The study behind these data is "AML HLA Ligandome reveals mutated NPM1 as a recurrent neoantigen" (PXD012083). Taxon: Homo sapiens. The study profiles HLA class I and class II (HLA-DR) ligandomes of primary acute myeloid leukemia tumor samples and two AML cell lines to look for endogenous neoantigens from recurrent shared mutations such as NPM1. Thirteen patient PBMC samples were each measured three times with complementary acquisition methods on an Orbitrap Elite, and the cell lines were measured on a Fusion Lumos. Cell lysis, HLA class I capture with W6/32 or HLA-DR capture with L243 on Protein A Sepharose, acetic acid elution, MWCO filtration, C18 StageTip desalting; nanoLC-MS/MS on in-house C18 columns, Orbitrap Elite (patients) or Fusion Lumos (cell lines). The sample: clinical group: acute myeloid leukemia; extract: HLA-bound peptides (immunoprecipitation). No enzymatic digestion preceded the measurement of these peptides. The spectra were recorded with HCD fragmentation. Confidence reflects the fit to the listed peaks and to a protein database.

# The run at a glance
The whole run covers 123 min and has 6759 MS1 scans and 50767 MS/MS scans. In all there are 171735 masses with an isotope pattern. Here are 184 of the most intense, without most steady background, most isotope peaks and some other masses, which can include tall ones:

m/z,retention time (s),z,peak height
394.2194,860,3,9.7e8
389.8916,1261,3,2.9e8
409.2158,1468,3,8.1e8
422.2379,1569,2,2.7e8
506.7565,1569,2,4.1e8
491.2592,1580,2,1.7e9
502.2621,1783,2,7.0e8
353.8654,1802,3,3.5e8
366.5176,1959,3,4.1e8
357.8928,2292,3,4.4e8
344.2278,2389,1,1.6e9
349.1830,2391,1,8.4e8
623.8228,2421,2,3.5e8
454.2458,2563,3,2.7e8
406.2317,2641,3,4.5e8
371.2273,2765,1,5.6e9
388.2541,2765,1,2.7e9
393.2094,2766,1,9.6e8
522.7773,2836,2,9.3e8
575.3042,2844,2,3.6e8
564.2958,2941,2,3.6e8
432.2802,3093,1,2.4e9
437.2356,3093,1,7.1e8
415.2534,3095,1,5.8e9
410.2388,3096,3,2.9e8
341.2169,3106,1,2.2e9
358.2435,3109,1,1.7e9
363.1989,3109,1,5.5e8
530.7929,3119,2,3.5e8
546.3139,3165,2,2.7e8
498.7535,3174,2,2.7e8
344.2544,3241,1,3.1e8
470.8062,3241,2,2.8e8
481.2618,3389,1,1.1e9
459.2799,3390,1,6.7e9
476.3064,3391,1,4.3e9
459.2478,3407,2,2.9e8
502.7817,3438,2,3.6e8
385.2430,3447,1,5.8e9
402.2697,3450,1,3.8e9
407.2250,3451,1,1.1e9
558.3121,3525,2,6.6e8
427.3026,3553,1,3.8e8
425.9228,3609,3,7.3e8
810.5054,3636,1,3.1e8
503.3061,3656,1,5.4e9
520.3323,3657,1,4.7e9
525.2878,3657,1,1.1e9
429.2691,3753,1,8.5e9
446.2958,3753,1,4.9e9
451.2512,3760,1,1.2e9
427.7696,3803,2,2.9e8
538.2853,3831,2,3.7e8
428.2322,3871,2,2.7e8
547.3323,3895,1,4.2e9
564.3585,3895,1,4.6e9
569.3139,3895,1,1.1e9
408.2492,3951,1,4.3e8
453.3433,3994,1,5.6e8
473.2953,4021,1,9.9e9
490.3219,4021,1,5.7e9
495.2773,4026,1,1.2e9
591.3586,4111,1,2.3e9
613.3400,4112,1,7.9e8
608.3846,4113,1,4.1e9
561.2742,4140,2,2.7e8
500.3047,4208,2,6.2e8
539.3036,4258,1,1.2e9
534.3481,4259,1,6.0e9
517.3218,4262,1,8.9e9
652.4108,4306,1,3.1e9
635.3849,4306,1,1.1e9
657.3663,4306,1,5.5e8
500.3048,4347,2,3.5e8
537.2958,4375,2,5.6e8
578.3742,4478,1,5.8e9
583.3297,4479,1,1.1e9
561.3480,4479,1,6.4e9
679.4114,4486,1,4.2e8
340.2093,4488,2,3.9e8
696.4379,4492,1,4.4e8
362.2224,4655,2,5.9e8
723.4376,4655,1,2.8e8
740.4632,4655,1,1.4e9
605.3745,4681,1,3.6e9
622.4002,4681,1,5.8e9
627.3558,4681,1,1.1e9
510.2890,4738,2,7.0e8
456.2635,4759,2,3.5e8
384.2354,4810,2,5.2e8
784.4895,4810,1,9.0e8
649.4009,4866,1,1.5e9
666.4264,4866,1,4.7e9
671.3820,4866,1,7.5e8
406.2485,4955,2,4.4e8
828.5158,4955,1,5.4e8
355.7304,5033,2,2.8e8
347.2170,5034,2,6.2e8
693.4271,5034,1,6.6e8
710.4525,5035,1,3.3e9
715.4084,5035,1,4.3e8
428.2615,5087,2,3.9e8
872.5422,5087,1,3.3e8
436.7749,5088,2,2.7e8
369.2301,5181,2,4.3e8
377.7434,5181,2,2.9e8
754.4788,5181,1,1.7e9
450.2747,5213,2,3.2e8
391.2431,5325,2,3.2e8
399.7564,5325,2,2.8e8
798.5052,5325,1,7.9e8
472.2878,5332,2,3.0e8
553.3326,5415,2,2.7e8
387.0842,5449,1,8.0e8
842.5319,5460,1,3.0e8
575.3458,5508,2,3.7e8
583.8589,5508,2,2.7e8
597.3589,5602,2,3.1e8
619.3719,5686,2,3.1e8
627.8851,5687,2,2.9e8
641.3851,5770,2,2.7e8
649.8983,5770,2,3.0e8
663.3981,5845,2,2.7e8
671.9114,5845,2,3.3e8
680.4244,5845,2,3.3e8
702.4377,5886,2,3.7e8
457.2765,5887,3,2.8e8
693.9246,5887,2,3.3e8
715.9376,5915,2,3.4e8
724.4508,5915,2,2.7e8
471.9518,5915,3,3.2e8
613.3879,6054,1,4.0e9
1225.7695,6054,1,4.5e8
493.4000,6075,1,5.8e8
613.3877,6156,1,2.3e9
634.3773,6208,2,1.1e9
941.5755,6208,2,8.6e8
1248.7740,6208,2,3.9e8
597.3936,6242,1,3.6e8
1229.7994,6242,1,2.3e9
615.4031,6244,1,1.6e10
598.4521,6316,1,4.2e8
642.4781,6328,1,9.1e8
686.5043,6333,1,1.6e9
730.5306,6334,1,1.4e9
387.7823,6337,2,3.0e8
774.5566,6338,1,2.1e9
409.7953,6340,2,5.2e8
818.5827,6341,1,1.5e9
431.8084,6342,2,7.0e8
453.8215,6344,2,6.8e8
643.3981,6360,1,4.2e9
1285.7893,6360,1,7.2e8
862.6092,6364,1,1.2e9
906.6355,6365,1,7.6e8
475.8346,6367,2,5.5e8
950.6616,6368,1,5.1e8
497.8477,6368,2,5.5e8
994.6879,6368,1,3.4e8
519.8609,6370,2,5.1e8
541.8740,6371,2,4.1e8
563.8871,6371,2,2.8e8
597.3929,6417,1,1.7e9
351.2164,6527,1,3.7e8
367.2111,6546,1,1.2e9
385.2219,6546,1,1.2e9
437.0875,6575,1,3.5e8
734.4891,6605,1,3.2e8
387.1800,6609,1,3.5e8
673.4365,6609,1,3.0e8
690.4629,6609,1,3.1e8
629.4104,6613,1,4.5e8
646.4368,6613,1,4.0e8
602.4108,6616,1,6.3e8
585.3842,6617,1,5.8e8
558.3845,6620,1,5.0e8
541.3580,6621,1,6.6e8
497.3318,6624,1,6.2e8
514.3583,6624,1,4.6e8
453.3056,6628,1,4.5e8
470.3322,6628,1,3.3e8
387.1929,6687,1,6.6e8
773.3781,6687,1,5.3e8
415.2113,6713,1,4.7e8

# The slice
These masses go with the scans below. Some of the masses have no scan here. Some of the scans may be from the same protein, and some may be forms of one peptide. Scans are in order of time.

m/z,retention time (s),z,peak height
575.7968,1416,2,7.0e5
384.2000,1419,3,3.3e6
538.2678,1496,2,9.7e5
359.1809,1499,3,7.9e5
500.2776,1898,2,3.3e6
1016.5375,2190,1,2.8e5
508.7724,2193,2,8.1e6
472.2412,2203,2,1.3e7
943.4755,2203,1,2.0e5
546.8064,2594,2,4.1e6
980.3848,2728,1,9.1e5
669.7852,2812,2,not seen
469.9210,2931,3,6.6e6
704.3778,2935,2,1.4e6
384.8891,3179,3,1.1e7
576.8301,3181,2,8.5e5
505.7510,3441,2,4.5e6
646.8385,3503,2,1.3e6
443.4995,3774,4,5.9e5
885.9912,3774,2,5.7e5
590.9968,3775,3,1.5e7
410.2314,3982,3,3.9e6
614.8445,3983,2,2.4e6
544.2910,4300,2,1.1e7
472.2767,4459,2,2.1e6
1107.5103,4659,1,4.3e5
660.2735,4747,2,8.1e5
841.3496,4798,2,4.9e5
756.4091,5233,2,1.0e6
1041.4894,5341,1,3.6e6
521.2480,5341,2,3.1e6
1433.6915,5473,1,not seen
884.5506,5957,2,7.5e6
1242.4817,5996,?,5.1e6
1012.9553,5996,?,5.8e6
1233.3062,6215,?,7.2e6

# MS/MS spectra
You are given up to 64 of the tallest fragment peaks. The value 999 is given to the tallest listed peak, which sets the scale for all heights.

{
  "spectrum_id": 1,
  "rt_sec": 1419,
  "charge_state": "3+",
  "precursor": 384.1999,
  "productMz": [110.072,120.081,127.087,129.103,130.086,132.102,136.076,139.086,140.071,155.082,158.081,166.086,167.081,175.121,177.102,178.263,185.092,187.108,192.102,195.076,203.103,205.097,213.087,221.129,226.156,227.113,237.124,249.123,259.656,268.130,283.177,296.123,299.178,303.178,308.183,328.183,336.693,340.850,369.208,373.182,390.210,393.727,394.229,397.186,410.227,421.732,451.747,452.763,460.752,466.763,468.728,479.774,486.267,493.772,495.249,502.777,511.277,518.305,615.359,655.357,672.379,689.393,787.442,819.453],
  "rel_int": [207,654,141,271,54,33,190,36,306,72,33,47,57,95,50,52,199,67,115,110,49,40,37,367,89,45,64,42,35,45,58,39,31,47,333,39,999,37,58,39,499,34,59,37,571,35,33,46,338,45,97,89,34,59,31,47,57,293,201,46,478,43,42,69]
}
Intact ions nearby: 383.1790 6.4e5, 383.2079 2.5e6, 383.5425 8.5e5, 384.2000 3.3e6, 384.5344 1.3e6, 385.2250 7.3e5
Sequences that fit:
- ETTFGPKSQR	near certain, 99%
Protein: Nucleolar GTP-binding protein 2 (GNL2, Q13823)
Fragment assignments:
ion	m/z
y(1)	175.121
y(2)	303.178
y(3)	390.210
y(4)	518.305
y(4)++	259.656
y(5)	615.359
y(5)++	308.183
y(6)	672.379
y(6)++	336.693
y(7)	819.453
y(7)++	410.227
y(8)++	460.752
y(9)++	511.277
y(3)-NH3	373.182
y(5)-H2O++	299.178
y(6)-NH3	655.357
y(6)-NH3++	328.183
y(8)-H2O++	451.747
b(2)-H2O	213.087
a(2)	203.103
internal-GP-CO	127.087
internal-GP	155.082
internal-FG-CO	177.102
internal-FG	205.097
internal-TF-CO	221.129
internal-PK	226.156
internal-TF	249.123
internal-GPK	283.177
F immonium	120.081

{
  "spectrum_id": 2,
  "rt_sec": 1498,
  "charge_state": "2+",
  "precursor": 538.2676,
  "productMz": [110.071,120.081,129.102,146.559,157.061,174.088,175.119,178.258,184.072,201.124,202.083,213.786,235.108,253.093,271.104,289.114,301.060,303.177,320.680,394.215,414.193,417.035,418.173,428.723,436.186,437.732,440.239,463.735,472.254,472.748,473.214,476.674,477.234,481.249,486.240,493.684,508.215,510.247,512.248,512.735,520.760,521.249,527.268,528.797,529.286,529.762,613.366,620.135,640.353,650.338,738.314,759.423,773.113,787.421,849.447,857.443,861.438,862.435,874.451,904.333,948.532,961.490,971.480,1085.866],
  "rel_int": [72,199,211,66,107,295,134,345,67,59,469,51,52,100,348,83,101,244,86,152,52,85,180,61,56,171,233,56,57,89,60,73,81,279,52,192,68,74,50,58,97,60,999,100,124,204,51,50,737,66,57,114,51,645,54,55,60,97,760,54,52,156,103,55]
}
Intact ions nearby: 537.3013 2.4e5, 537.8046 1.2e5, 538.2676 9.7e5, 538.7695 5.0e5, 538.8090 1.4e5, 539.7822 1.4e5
Sequences that fit:
- NSSFISHQR	near certain, 99%
Protein: Zinc finger protein 485 (ZNF485, Q8NCK3)
Fragment assignments:
ion	m/z
y(1)	175.119
y(2)	303.177
y(3)	440.239
y(4)	527.268
y(5)	640.353
y(5)++	320.680
y(6)	787.421
y(6)++	394.215
y(7)	874.451
y(7)++	437.732
y(8)	961.490
y(8)++	481.249
b(2)	202.083
b(3)	289.114
b(4)	436.186
y(4)-NH3	510.247
y(7)-H2O++	428.723
b(2)-H2O	184.072
b(3)-H2O	271.104
b(4)-H2O	418.173
a(2)	174.088
internal-IS	201.124
internal-SF	235.108
H immonium	110.071
F immonium	120.081

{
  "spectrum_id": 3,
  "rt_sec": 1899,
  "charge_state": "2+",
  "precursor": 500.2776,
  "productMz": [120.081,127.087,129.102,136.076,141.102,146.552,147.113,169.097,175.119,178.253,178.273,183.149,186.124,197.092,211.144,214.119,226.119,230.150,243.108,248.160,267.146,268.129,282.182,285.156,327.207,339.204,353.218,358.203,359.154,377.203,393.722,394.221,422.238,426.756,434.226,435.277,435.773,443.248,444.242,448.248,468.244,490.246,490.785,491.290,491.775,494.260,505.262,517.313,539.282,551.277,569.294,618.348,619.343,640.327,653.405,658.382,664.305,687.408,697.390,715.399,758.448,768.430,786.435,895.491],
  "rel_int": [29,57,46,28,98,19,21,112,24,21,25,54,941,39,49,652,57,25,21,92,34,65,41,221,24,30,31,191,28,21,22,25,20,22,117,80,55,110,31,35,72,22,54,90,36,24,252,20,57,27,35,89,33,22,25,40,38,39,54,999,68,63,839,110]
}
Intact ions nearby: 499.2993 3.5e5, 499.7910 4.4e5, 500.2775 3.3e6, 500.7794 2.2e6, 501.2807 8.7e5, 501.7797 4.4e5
Sequences that fit:
- NVAPIAGETK	near certain, 99%
Protein: Nucleolar GTP-binding protein 2 (GNL2, Q13823)
Fragment assignments:
ion	m/z
y(1)	147.113
y(2)	248.160
y(3)	377.203
y(4)	434.226
y(5)	505.262
y(6)	618.348
y(7)	715.399
y(7)++	358.203
y(8)	786.435
y(8)++	393.722
b(2)	214.119
b(3)	285.156
y(1)-H2O	129.102
y(2)-H2O	230.150
y(7)-H2O	697.390
y(8)-H2O	768.430
b(2)-NH3	197.092
b(3)-H2O	267.146
b(3)-NH3	268.129
a(2)	186.124
internal-AP-CO	141.102
internal-AP	169.097
internal-PI-CO	183.149
internal-PI	211.144
internal-API	282.182
internal-PIAG	339.204
internal-APIA	353.218
internal-AGET	359.154
internal-PIAGE	468.244
internal-PIAGET	569.294

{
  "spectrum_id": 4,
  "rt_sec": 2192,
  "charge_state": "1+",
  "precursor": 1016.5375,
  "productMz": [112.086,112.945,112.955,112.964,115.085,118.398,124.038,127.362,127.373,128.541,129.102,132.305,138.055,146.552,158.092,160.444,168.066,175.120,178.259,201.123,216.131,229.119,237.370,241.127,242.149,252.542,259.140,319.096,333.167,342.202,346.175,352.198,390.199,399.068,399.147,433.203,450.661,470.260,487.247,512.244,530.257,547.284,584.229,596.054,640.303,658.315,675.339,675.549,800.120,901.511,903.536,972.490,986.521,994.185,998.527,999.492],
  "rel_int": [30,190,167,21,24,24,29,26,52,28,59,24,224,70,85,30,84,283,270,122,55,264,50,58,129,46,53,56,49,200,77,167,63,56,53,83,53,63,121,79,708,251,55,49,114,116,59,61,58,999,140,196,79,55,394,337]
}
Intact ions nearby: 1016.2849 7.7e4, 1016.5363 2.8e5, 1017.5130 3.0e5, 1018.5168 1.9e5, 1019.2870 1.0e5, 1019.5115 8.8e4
Sequences that fit:
- DIIQPSSTR	near certain, 99%
Protein: Propionyl-CoA carboxylase beta chain, mitochondrial (PCCB, P05166)
Fragment assignments:
ion	m/z
y(1)	175.120
y(5)	547.284
y(6)	675.339
y(8)	901.511
b(2)	229.119
b(3)	342.202
b(4)	470.260
y(4)-NH3	433.203
y(5)-NH3	530.257
y(6)-NH3	658.315
a(2)	201.123
p-H2O	998.527
internal-IQ	242.149
R-NH3 immonium	112.086

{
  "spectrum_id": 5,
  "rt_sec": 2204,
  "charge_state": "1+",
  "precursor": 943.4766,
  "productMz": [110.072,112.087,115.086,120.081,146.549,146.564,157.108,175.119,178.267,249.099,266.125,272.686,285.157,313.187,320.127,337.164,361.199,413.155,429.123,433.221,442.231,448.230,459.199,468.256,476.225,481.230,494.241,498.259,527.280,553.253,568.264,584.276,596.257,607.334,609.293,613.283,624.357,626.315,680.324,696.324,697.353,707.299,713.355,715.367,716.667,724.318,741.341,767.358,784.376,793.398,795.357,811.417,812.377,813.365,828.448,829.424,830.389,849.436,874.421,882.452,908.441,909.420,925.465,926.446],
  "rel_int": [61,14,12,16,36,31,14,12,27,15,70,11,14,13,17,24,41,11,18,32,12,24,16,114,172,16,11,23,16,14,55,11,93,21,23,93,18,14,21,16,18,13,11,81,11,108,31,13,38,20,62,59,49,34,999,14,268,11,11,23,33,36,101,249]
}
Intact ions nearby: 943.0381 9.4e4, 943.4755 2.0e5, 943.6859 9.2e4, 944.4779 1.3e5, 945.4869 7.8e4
Sequences that fit:
- DGFRHQAL	near certain, 99%
Protein: Acidic fibroblast growth factor intracellular-binding protein (FIBP, O43427)
Fragment assignments:
ion	m/z
y(4)	468.256
y(5)	624.357
y(7)	828.448
b(3)	320.127
b(4)	476.225
b(5)	613.283
b(6)	741.341
b(7)	812.377
y(3)-H2O	313.187
y(5)-NH3	607.334
y(7)-NH3	811.417
b(4)-NH3	459.199
b(5)-NH3	596.257
b(6)-NH3	724.318
b(7)-NH3	795.357
a(4)	448.230
p-H2O	925.465
p-NH3	926.446
internal-HQ	266.125
internal-HQA	337.164
internal-GFR	361.199
internal-GFRH	498.259
H immonium	110.072
R-NH3 immonium	112.087
F immonium	120.081

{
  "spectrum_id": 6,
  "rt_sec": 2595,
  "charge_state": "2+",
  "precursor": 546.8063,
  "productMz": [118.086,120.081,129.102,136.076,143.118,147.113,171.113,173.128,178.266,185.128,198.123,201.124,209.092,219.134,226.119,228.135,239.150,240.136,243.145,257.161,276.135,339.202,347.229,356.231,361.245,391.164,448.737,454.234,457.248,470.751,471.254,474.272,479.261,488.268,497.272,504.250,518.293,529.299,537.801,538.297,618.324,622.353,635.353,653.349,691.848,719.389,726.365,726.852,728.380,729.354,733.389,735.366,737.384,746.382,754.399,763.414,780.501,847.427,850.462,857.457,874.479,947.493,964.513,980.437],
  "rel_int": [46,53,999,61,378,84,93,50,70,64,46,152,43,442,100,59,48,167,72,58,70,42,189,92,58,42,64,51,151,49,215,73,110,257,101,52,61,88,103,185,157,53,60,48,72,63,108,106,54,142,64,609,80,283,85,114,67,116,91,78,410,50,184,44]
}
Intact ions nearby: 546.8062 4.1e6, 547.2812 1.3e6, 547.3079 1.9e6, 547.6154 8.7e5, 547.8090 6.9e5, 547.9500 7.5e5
Sequences that fit:
- KNLDFQKTV	near certain, 99%
Protein: Leucine-rich PPR motif-containing protein, mitochondrial (LRPPRC, P42704)
Fragment assignments:
ion	m/z
y(1)	118.086
y(2)	219.134
y(3)	347.229
y(5)	622.353
y(6)	737.384
y(7)	850.462
y(8)	964.513
b(2)	243.145
b(3)	356.231
b(4)	471.254
b(5)	618.324
b(6)	746.382
b(7)	874.479
b(8)++	488.268
y(2)-H2O	201.124
y(8)-NH3	947.493
b(2)-NH3	226.119
b(3)-NH3	339.202
b(4)-NH3	454.234
b(6)-H2O	728.380
b(6)-NH3	729.354
b(7)-NH3	857.457
b(8)-H2O++	479.261
p-H2O++	537.801
p-NH3++	538.297
internal-NL	228.135
internal-QK	257.161
internal-FQ	276.135
F immonium	120.081

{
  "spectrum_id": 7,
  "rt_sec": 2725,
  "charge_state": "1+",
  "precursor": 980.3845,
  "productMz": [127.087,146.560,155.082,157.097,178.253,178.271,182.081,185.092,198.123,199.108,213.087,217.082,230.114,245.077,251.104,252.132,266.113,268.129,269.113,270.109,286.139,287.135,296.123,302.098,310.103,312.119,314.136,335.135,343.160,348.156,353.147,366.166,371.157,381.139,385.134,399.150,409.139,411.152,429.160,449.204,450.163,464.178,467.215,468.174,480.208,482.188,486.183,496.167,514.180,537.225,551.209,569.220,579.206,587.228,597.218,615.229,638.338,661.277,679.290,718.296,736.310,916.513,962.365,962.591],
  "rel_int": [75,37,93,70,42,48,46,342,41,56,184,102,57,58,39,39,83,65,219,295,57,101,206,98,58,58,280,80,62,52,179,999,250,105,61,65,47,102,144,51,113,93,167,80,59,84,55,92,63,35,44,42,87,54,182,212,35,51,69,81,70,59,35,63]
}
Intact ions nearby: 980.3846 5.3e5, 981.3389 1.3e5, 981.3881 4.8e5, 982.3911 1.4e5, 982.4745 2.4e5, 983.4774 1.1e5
Sequences that fit:
- DEGPDTPSY	near certain, 99%
Protein: Centrosomal protein of 170 kDa (CEP170, Q5SW79)
Fragment assignments:
ion	m/z
y(1)	182.081
y(2)	269.113
y(3)	366.166
y(4)	467.215
y(6)	679.290
y(7)	736.310
b(2)	245.077
b(3)	302.098
b(4)	399.150
b(5)	514.180
b(6)	615.229
y(2)-H2O	251.104
y(3)-H2O	348.156
y(4)-H2O	449.204
y(6)-H2O	661.277
y(7)-H2O	718.296
b(4)-H2O	381.139
b(5)-H2O	496.167
b(6)-H2O	597.218
a(2)	217.082
a(4)	371.157
a(5)	486.183
a(6)	587.228
p-H2O	962.365
internal-TPS-H2O	268.129
internal-GPD	270.109
internal-TPS	286.139
internal-PDT-H2O	296.123
internal-PDT	314.136

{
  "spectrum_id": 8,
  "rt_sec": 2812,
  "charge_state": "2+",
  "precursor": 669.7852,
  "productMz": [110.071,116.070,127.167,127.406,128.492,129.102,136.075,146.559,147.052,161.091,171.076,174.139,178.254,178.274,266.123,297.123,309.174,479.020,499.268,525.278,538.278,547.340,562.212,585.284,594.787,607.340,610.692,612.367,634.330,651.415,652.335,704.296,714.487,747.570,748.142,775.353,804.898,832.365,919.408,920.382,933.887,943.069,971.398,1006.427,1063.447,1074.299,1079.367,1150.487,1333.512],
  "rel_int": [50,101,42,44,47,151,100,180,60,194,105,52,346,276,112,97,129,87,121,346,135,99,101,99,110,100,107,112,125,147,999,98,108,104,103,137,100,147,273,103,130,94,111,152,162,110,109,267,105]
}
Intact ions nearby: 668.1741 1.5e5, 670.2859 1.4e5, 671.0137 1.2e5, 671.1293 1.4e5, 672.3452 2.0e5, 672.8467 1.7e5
Sequences that fit:
- STSGSSGACGFSYK	near certain, 99%
Protein: Melanoma-associated antigen D2 (MAGED2, Q9UNF1)
Fragment assignments:
ion	m/z
y(6)	704.296
y(7)	775.353
y(8)	832.365
y(9)	919.408
y(10)	1006.427
y(11)	1063.447
y(12)	1150.487
y(1)-H2O	129.102
b(2)-H2O	171.076
a(2)	161.091
Y immonium	136.075

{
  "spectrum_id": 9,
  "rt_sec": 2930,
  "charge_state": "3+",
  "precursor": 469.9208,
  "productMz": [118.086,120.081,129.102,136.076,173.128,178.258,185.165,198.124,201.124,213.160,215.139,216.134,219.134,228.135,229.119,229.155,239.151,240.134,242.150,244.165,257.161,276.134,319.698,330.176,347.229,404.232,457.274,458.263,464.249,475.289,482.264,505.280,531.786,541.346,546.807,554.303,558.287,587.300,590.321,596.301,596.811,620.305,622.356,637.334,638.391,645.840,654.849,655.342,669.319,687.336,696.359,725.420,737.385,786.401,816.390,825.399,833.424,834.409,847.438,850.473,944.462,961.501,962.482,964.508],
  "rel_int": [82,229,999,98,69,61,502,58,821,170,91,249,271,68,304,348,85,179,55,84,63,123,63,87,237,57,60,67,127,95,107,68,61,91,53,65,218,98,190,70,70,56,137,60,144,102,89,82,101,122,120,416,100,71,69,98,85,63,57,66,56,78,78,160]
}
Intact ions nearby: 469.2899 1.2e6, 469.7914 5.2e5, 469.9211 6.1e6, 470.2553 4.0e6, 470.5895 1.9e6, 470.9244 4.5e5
Relative to scan 6, the neutral mass is about 315.14 Da heavier. Shared peaks include that scan's y(1), y(2), y(3), y(5), y(6), y(7) and y(8). Moved by the same mass, divided by the ion's charge: that scan's b(2) to 558.287 (b(5) here), b(4) to 786.401 (b(7) here), b(8)++ to 645.840 (b(11)++ here).
Sequences that fit:
- VESKNLDFQKTV	near certain, 99%
Protein: Leucine-rich PPR motif-containing protein, mitochondrial (LRPPRC, P42704)
Fragment assignments:
ion	m/z
y(1)	118.086
y(2)	219.134
y(3)	347.229
y(4)	475.289
y(5)	622.356
y(6)	737.385
y(7)	850.473
y(8)	964.508
y(9)++	546.807
y(10)++	590.321
y(11)++	654.849
b(2)	229.119
b(5)	558.287
b(7)	786.401
b(11)++	645.840
y(4)-H2O	457.274
y(4)-NH3	458.263
a(2)	201.124
p-NH3+++	464.249
internal-SKN	330.176
internal-FQK	404.232
internal-FQKT	505.280
F immonium	120.081

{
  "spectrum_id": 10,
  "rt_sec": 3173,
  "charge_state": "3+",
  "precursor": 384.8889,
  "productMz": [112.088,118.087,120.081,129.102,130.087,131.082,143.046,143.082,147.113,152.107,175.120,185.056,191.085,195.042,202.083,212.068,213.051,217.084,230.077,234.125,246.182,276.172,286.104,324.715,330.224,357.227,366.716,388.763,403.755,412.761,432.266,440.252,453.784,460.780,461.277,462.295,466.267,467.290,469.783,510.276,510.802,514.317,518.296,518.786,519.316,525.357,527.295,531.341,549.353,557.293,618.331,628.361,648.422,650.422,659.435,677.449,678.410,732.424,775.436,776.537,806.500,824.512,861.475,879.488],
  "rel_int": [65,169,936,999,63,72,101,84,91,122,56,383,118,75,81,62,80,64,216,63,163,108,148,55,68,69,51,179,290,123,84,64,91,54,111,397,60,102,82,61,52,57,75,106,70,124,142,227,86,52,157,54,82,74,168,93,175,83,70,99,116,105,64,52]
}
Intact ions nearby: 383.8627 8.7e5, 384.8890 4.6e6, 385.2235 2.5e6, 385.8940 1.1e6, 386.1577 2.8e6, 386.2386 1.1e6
Sequences that fit:
- DNFKRVFKV	near certain, 99%
Protein: Acidic fibroblast growth factor intracellular-binding protein (FIBP, O43427)
Fragment assignments:
ion	m/z
y(1)	118.087
y(2)	246.182
y(5)	648.422
y(5)++	324.715
y(6)++	388.763
y(7)++	462.295
y(8)++	519.316
b(2)	230.077
b(8)++	518.296
y(7)-NH3++	453.784
y(8)-NH3++	510.802
b(2)-H2O	212.068
b(2)-NH3	213.051
a(2)	202.083
internal-FKRV	531.341
R-NH3 immonium	112.088
F immonium	120.081

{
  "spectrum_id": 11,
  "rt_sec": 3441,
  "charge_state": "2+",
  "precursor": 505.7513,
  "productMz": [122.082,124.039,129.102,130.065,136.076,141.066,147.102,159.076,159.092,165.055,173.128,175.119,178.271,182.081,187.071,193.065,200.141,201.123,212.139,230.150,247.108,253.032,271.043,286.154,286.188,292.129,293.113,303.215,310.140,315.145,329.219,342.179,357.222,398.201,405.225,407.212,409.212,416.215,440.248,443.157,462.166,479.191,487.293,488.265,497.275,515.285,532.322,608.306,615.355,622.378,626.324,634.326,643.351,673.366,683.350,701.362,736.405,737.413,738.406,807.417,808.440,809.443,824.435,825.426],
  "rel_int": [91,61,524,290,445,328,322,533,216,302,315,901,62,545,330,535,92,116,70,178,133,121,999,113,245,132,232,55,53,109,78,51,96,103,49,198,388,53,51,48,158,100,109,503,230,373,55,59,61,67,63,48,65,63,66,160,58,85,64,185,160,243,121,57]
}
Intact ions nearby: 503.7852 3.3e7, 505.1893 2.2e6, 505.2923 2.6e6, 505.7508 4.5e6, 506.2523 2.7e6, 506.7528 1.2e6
Sequences that fit:
- GETKVWQY	very likely, 95%
Protein: Nucleolar GTP-binding protein 2 (GNL2, Q13823)
Fragment assignments:
ion	m/z
y(1)	182.081
y(2)	310.140
y(6)	824.435
b(2)	187.071
b(4)	416.215
b(5)	515.285
b(6)	701.362
y(2)-H2O	292.129
y(2)-NH3	293.113
y(3)-NH3	479.191
b(4)-H2O	398.201
b(5)-H2O	497.275
b(6)-H2O	683.350
b(6)-H2O++	342.179
a(2)	159.076
a(6)	673.366
internal-TKV	329.219
Y immonium	136.076
W immonium	159.092

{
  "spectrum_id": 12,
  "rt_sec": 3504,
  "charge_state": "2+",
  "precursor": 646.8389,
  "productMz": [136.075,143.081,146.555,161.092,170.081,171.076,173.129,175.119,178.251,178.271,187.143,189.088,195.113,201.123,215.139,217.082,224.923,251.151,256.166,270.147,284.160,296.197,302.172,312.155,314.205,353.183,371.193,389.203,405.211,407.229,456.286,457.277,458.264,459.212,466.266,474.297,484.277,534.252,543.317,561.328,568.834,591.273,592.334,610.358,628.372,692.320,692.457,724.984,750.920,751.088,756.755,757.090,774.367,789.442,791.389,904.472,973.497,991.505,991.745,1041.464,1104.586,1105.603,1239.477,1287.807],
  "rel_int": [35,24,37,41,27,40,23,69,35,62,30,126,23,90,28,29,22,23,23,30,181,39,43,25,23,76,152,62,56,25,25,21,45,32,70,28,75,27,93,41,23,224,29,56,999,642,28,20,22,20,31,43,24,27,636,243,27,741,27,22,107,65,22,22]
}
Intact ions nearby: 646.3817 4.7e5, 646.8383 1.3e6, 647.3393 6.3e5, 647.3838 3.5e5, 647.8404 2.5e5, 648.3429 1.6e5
Sequences that fit:
- STISLVTGETER	near certain, 99%
Protein: Centrosomal protein of 170 kDa (CEP170, Q5SW79)
Fragment assignments:
ion	m/z
y(1)	175.119
y(3)	405.211
y(4)	534.252
y(5)	591.273
y(6)	692.320
y(7)	791.389
y(8)	904.472
y(9)	991.505
y(10)	1104.586
b(2)	189.088
b(3)	302.172
b(4)	389.203
y(7)-NH3	774.367
y(9)-H2O	973.497
b(2)-H2O	171.076
b(3)-H2O	284.160
b(4)-H2O	371.193
b(5)-H2O	484.277
a(2)	161.092
internal-IS-CO	173.129
internal-TI-CO	187.143
internal-IS	201.123
internal-TI	215.139
internal-ISL-H2O	296.197
internal-ISL	314.205

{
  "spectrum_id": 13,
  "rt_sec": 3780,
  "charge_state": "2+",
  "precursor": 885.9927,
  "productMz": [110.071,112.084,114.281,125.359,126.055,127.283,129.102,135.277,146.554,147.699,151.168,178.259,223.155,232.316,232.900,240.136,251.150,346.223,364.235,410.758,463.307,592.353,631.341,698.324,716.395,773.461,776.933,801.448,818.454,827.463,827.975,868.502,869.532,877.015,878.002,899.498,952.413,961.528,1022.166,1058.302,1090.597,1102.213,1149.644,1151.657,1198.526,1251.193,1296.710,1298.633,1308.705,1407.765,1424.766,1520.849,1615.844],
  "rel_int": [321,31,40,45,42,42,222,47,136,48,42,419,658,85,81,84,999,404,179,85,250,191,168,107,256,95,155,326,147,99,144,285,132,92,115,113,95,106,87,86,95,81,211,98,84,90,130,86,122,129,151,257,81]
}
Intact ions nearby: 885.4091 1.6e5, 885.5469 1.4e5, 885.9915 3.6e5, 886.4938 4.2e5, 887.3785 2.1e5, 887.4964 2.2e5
Relative to scan 9, the neutral mass is about 363.23 Da heavier. Moved by the same mass, divided by the ion's charge: scan 9's b(2) to 592.353 (b(5) here), b(7) to 1149.644 (b(10) here), b(11)++ to 827.463 (b(14)++ here).
Sequences that fit:
- HLLVESKNLDFQKTV	near certain, 99%
Protein: Leucine-rich PPR motif-containing protein, mitochondrial (LRPPRC, P42704)
Fragment assignments:
ion	m/z
y(11)	1308.705
y(12)	1407.765
y(13)	1520.849
b(2)	251.150
b(3)	364.235
b(4)	463.307
b(5)	592.353
b(10)	1149.644
b(11)	1296.710
b(12)	1424.766
b(13)++	776.933
b(14)++	827.463
b(3)-H2O	346.223
b(14)-H2O++	818.454
a(2)	223.155
H immonium	110.071

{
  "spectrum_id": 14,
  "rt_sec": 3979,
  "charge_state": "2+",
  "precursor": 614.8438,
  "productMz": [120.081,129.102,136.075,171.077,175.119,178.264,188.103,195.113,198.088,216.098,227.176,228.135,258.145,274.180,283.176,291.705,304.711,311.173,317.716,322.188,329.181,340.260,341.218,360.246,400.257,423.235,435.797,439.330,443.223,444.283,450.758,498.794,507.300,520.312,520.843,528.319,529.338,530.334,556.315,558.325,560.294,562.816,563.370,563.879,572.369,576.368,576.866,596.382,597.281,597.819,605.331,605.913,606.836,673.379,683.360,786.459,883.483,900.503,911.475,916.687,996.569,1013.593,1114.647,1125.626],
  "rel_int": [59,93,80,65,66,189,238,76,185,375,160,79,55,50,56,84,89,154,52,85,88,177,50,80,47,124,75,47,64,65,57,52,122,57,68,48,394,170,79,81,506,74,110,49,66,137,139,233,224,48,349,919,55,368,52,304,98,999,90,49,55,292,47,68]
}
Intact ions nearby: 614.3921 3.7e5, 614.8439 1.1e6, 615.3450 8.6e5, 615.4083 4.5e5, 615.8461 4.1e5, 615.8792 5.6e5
Sequences that fit:
- NTINLIHTFR	near certain, 99%
Protein: Actin-related protein 2/3 complex subunit 2 (ARPC2, O15144)
Fragment assignments:
ion	m/z
y(1)	175.119
y(2)	322.188
y(3)	423.235
y(4)	560.294
y(5)	673.379
y(6)	786.459
y(7)	900.503
y(7)++	450.758
y(8)	1013.593
y(8)++	507.300
y(9)	1114.647
b(2)	216.098
b(3)	329.181
b(4)	443.223
b(5)	556.315
y(7)-NH3	883.483
y(8)-NH3	996.569
y(8)-NH3++	498.794
b(2)-H2O	198.088
b(3)-H2O	311.173
a(2)	188.103
internal-LI	227.176
internal-IN	228.135
internal-INL	341.218
F immonium	120.081

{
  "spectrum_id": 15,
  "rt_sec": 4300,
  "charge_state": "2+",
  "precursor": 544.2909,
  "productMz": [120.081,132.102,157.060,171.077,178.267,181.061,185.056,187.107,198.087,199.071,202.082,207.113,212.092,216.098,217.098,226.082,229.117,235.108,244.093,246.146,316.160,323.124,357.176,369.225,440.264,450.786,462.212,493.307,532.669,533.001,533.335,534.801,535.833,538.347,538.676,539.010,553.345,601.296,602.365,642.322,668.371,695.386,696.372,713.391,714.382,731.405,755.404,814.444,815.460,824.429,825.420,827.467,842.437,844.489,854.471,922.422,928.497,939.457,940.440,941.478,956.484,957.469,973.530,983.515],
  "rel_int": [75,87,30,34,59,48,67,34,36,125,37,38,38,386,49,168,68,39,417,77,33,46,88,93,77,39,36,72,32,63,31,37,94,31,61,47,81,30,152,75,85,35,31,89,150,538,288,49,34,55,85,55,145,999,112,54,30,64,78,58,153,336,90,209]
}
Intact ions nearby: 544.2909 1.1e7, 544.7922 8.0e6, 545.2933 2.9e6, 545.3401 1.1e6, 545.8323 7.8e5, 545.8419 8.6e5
Sequences that fit:
- NELERLSNL	near certain, 99%
Protein: Mediator of RNA polymerase II transcription subunit 27 (MED27, Q6P2C8)
Fragment assignments:
ion	m/z
y(1)	132.102
y(2)	246.146
y(5)	602.365
y(6)	731.405
y(7)	844.489
y(8)	973.530
b(2)	244.093
b(3)	357.176
b(5)	642.322
b(6)	755.404
b(7)	842.437
b(8)	956.484
y(2)-NH3	229.117
y(6)-H2O	713.391
y(6)-NH3	714.382
y(7)-NH3	827.467
b(2)-H2O	226.082
b(7)-H2O	824.429
b(8)-NH3	939.457
a(2)	216.098
a(7)	814.444
internal-SN	202.082

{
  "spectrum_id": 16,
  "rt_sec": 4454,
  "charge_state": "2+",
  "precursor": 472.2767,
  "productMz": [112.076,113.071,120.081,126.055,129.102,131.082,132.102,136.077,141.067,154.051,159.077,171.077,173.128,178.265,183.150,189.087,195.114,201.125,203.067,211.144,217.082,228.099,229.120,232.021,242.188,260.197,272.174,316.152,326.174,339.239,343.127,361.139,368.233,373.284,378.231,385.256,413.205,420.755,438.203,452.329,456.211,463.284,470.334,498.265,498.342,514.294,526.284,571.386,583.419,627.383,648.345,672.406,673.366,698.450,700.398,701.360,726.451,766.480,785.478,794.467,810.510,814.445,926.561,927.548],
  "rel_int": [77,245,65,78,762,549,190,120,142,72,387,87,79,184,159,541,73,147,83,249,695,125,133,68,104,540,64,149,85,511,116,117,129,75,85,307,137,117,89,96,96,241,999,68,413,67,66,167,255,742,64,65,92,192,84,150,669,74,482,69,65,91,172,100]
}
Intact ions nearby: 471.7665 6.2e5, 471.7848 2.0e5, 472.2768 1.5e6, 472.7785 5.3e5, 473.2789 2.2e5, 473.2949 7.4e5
Sequences that fit:
- GTSDLPLKL	near certain, 99%
Protein: cAMP-dependent protein kinase inhibitor beta (PKIB, Q9C010)
Fragment assignments:
ion	m/z
y(1)	132.102
y(2)	260.197
y(3)	373.284
y(4)	470.334
y(5)	583.419
y(6)	698.450
y(7)	785.478
b(2)	159.077
b(4)	361.139
y(2)-H2O	242.188
b(2)-H2O	141.067
b(3)-H2O	228.099
b(4)-H2O	343.127
b(5)-H2O	456.211
a(2)	131.082
internal-SDL	316.152
internal-DLP	326.174
internal-PLK	339.239
internal-SDLP	413.205

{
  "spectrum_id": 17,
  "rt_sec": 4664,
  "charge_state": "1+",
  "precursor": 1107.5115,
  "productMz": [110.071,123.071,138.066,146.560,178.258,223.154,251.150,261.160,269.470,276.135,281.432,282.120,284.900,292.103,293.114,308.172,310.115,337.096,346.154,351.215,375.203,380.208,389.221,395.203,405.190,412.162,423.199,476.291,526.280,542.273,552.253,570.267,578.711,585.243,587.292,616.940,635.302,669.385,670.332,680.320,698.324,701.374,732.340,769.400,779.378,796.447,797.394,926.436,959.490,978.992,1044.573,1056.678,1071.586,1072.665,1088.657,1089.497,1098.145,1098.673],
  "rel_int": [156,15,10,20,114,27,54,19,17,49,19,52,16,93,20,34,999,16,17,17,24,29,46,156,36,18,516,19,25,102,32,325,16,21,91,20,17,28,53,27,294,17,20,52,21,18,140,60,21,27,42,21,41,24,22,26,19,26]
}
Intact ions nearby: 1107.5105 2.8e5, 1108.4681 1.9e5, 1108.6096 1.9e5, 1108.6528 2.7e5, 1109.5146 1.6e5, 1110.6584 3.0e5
Sequences that fit:
- DGHLFQVEY	near certain, 99%
Protein: Proteasome subunit alpha type-7 (PSMA7, O14818) (or a close relative)
Fragment assignments:
ion	m/z
b(3)	310.115
b(4)	423.199
b(5)	570.267
b(6)	698.324
b(7)	797.394
b(8)	926.436
y(2)-H2O	293.114
b(4)-H2O	405.190
b(5)-H2O	552.253
b(6)-H2O	680.320
b(7)-H2O	779.378
a(3)	282.120
a(4)	395.203
a(5)	542.273
a(6)	670.332
a(7)	769.400
p-H2O	1089.497
internal-HL-CO	223.154
internal-HL	251.150
internal-LF	261.160
internal-FQ	276.135
internal-GHL	308.172
internal-FQV	375.203
internal-LFQ	389.221
internal-HLFQ	526.280
H immonium	110.071

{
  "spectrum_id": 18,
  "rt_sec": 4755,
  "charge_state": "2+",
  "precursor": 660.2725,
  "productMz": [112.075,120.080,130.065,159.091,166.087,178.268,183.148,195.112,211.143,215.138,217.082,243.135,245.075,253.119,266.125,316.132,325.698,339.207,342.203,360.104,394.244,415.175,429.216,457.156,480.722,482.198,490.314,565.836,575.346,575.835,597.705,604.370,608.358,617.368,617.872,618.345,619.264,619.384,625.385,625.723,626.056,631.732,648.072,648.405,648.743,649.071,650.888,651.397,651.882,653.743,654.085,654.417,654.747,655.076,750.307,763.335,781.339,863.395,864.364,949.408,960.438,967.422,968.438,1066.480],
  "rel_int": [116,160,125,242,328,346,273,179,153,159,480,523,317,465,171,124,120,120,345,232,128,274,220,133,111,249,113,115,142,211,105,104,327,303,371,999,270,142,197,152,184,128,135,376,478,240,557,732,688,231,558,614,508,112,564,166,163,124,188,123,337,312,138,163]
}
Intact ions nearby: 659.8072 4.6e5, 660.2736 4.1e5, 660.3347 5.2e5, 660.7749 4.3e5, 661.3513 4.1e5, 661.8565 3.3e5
Sequences that fit:
- DEDPIMGFHQM	near certain, 99%
Protein: Nuclear transport factor 2 (NUTF2, P61970)
Fragment assignments:
ion	m/z
y(3)	415.175
y(5)	619.264
y(6)	750.307
y(7)	863.395
y(8)	960.438
y(8)++	480.722
b(2)	245.075
b(3)	360.104
b(4)	457.156
a(2)	217.082
F immonium	120.080

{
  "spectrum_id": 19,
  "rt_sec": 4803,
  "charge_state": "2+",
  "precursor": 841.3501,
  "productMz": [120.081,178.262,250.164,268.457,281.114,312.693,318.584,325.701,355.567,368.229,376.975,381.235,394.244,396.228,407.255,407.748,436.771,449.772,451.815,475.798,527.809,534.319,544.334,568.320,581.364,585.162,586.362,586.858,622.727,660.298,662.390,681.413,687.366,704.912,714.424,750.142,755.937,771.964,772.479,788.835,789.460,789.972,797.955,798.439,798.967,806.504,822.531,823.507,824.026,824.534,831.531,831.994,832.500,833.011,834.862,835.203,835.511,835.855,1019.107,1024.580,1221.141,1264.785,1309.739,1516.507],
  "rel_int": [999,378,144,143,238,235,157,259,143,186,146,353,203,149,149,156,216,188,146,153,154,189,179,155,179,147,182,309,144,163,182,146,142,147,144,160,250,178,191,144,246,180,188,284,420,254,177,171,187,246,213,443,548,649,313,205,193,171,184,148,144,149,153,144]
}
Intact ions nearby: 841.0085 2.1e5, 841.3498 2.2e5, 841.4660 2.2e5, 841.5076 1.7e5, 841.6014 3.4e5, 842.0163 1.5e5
Sequences that fit: unassigned

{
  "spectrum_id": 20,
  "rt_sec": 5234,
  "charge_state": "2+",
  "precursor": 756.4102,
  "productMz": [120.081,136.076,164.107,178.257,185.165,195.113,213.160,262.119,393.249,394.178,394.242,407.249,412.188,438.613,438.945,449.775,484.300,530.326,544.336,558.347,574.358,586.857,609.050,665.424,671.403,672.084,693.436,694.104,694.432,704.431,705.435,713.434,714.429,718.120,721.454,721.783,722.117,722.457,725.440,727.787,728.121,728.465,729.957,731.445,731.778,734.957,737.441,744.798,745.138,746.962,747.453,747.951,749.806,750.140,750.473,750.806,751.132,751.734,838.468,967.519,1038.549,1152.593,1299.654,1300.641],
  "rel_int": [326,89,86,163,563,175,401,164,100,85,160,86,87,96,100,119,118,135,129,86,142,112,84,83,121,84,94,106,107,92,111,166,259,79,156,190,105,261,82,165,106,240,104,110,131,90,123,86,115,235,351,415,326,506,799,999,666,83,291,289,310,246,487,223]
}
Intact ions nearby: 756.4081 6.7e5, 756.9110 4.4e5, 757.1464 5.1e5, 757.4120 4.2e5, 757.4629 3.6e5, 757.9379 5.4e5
Sequences that fit:
- IVFNAETYSNLIK	near certain, 99%
Protein: Leucine-rich PPR motif-containing protein, mitochondrial (LRPPRC, P42704)
Fragment assignments:
ion	m/z
y(5)	574.358
y(7)	838.468
y(8)	967.519
y(9)	1038.549
y(10)	1152.593
y(11)	1299.654
b(2)	213.160
a(2)	185.165
F immonium	120.081
Y immonium	136.076

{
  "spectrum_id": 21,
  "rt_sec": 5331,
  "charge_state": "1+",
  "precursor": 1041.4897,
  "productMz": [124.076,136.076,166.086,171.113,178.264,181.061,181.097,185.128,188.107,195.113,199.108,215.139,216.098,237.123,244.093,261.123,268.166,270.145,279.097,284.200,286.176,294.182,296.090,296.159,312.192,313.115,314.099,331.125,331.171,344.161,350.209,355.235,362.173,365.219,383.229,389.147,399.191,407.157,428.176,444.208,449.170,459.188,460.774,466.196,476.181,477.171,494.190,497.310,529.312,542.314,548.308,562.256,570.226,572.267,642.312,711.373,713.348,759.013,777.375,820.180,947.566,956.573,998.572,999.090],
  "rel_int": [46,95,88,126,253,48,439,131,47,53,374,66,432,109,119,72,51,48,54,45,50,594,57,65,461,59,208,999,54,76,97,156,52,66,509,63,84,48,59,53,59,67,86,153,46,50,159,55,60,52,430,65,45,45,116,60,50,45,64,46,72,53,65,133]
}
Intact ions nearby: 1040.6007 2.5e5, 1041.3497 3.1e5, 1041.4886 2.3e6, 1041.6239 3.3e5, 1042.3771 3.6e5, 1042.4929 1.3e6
Sequences that fit:
- SQDYPTLAF	near certain, 99%
Protein: Nucleolar GTP-binding protein 2 (GNL2, Q13823)
Fragment assignments:
ion	m/z
y(1)	166.086
y(2)	237.123
y(3)	350.209
y(5)	548.308
y(6)	711.373
b(2)	216.098
b(3)	331.125
b(4)	494.190
b(4)-H2O	476.181
a(4)	466.196
internal-TLA-H2O	268.166
internal-TLA	286.176
internal-PTL-H2O	294.182
internal-PTL	312.192
internal-YPT-H2O	344.161
internal-YPT	362.173
internal-PTLA	383.229
internal-QDY	407.157
Y immonium	136.076

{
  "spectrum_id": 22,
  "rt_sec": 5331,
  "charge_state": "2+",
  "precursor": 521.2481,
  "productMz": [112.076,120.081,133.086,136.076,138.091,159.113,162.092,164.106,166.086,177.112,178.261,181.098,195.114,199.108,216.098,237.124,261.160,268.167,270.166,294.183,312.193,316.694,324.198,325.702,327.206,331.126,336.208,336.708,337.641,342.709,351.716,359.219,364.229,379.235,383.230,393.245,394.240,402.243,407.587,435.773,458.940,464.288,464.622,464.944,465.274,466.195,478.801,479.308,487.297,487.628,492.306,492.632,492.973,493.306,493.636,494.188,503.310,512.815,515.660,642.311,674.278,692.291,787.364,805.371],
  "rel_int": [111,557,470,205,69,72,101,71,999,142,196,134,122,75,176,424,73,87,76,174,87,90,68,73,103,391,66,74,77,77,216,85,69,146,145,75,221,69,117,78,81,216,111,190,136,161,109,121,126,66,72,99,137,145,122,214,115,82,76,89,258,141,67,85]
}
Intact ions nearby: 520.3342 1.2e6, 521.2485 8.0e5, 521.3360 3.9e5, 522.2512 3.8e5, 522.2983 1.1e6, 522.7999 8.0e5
The same neutral mass as scan 21, in a different charge state and at about the same time. The peaks in common include that scan's b(2), b(3), b(4), y(1) and y(2).
Sequences that fit:
- SQDYPTLAF	near certain, 99%
Protein: Nucleolar GTP-binding protein 2 (GNL2, Q13823)
Fragment assignments:
ion	m/z
y(1)	166.086
y(2)	237.124
b(2)	216.098
b(3)	331.126
b(4)	494.188
b(6)	692.291
b(7)	805.371
b(6)-H2O	674.278
b(7)-H2O	787.364
a(4)	466.195
internal-PTL-H2O	294.183
internal-PTL	312.193
internal-PTLA	383.230
F immonium	120.081
Y immonium	136.076

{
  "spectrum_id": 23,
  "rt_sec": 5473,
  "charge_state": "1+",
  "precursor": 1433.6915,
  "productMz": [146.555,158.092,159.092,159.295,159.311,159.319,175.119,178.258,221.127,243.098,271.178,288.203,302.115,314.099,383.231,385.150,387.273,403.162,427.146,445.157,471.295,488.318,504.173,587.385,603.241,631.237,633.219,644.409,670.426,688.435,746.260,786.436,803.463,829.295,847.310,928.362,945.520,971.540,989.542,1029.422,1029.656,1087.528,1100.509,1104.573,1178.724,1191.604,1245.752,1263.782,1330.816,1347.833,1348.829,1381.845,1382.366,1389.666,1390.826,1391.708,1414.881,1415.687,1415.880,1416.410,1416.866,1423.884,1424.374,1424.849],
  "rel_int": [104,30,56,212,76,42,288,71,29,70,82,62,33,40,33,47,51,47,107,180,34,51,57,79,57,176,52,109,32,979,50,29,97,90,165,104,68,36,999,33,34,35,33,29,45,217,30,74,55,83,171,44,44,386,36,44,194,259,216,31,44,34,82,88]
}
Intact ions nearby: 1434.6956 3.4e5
Sequences that fit:
- (ac)-AESDWDTVTVLR	near certain, 99%
Protein: Endothelial differentiation-related factor 1 (EDF1, O60869)
Fragment assignments:
ion	m/z
y(1)	175.119
y(2)	288.203
y(3)	387.273
y(4)	488.318
y(5)	587.385
y(6)	688.435
y(7)	803.463
y(8)	989.542
y(9)	1104.573
y(10)	1191.604
b(2)	243.098
b(4)	445.157
b(5)	631.237
b(6)	746.260
b(7)	847.310
y(6)-H2O	670.426
y(7)-NH3	786.436
y(8)-H2O	971.540
b(7)-H2O	829.295
b(8)-H2O	928.362
b(9)-H2O	1029.422
a(5)	603.241
p-H2O	1415.687
internal-DW	302.115
internal-WDT-H2O	385.150
internal-WDT	403.162
internal-SDWD	504.173
W immonium	159.092

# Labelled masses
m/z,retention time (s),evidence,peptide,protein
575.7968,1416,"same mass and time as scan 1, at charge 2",ETTFGPKSQR,GNL2
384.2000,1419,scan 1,ETTFGPKSQR,GNL2
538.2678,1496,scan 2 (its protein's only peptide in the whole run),NSSFISHQR,ZNF485 (rests on one peptide)
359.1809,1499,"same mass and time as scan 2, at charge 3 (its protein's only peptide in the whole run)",NSSFISHQR,ZNF485 (rests on one peptide)
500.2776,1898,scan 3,NVAPIAGETK,GNL2
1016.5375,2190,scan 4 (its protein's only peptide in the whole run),DIIQPSSTR,PCCB (rests on one peptide)
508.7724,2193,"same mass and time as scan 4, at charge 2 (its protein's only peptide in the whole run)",DIIQPSSTR,PCCB (rests on one peptide)
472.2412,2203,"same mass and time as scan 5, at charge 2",DGFRHQAL,FIBP
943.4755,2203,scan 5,DGFRHQAL,FIBP
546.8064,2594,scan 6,KNLDFQKTV,LRPPRC
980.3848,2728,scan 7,DEGPDTPSY,CEP170
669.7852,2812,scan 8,STSGSSGACGFSYK,MAGED2
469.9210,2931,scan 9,VESKNLDFQKTV,LRPPRC
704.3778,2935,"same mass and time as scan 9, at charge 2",VESKNLDFQKTV,LRPPRC
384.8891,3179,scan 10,DNFKRVFKV,FIBP
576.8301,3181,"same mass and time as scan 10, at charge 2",DNFKRVFKV,FIBP
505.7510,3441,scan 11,GETKVWQY,GNL2
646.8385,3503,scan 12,STISLVTGETER,CEP170
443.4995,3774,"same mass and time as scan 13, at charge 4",HLLVESKNLDFQKTV,LRPPRC
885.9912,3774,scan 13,HLLVESKNLDFQKTV,LRPPRC
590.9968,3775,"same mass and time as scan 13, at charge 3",HLLVESKNLDFQKTV,LRPPRC
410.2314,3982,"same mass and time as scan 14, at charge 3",NTINLIHTFR,ARPC2
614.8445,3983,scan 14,NTINLIHTFR,ARPC2
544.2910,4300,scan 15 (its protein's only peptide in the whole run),NELERLSNL,MED27 (rests on one peptide)
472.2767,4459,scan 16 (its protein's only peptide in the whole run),GTSDLPLKL,PKIB (rests on one peptide)
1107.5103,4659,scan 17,DGHLFQVEY,PSMA7 (or a close relative)
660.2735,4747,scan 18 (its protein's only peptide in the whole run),DEDPIMGFHQM,NUTF2 (rests on one peptide)
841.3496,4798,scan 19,no label,-
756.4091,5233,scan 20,IVFNAETYSNLIK,LRPPRC
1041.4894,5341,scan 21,SQDYPTLAF,GNL2
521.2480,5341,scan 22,SQDYPTLAF,GNL2
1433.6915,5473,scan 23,(ac)-AESDWDTVTVLR,EDF1
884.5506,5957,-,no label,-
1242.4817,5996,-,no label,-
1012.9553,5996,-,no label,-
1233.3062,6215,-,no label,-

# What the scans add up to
- Scans 1, 3, 11, 21 and 22: 4 peptides of Nucleolar GTP-binding protein 2 (GNL2, Q13823). These scans cover residues 141-150, 273-281 and 337-350 of its 731 residues.
- Scans 5 and 10: 2 peptides of Acidic fibroblast growth factor intracellular-binding protein (FIBP, O43427). These scans cover residues 139-147 and 339-346 of its 364 residues.
- Scans 6, 9, 13 and 20: 4 peptides of Leucine-rich PPR motif-containing protein, mitochondrial (LRPPRC, P42704). These scans cover residues 643-657 and 1063-1075 of its 1394 residues.
- Scans 7 and 12: 2 peptides of Centrosomal protein of 170 kDa (CEP170, Q5SW79). These scans cover residues 915-923 and 939-950 of its 1584 residues.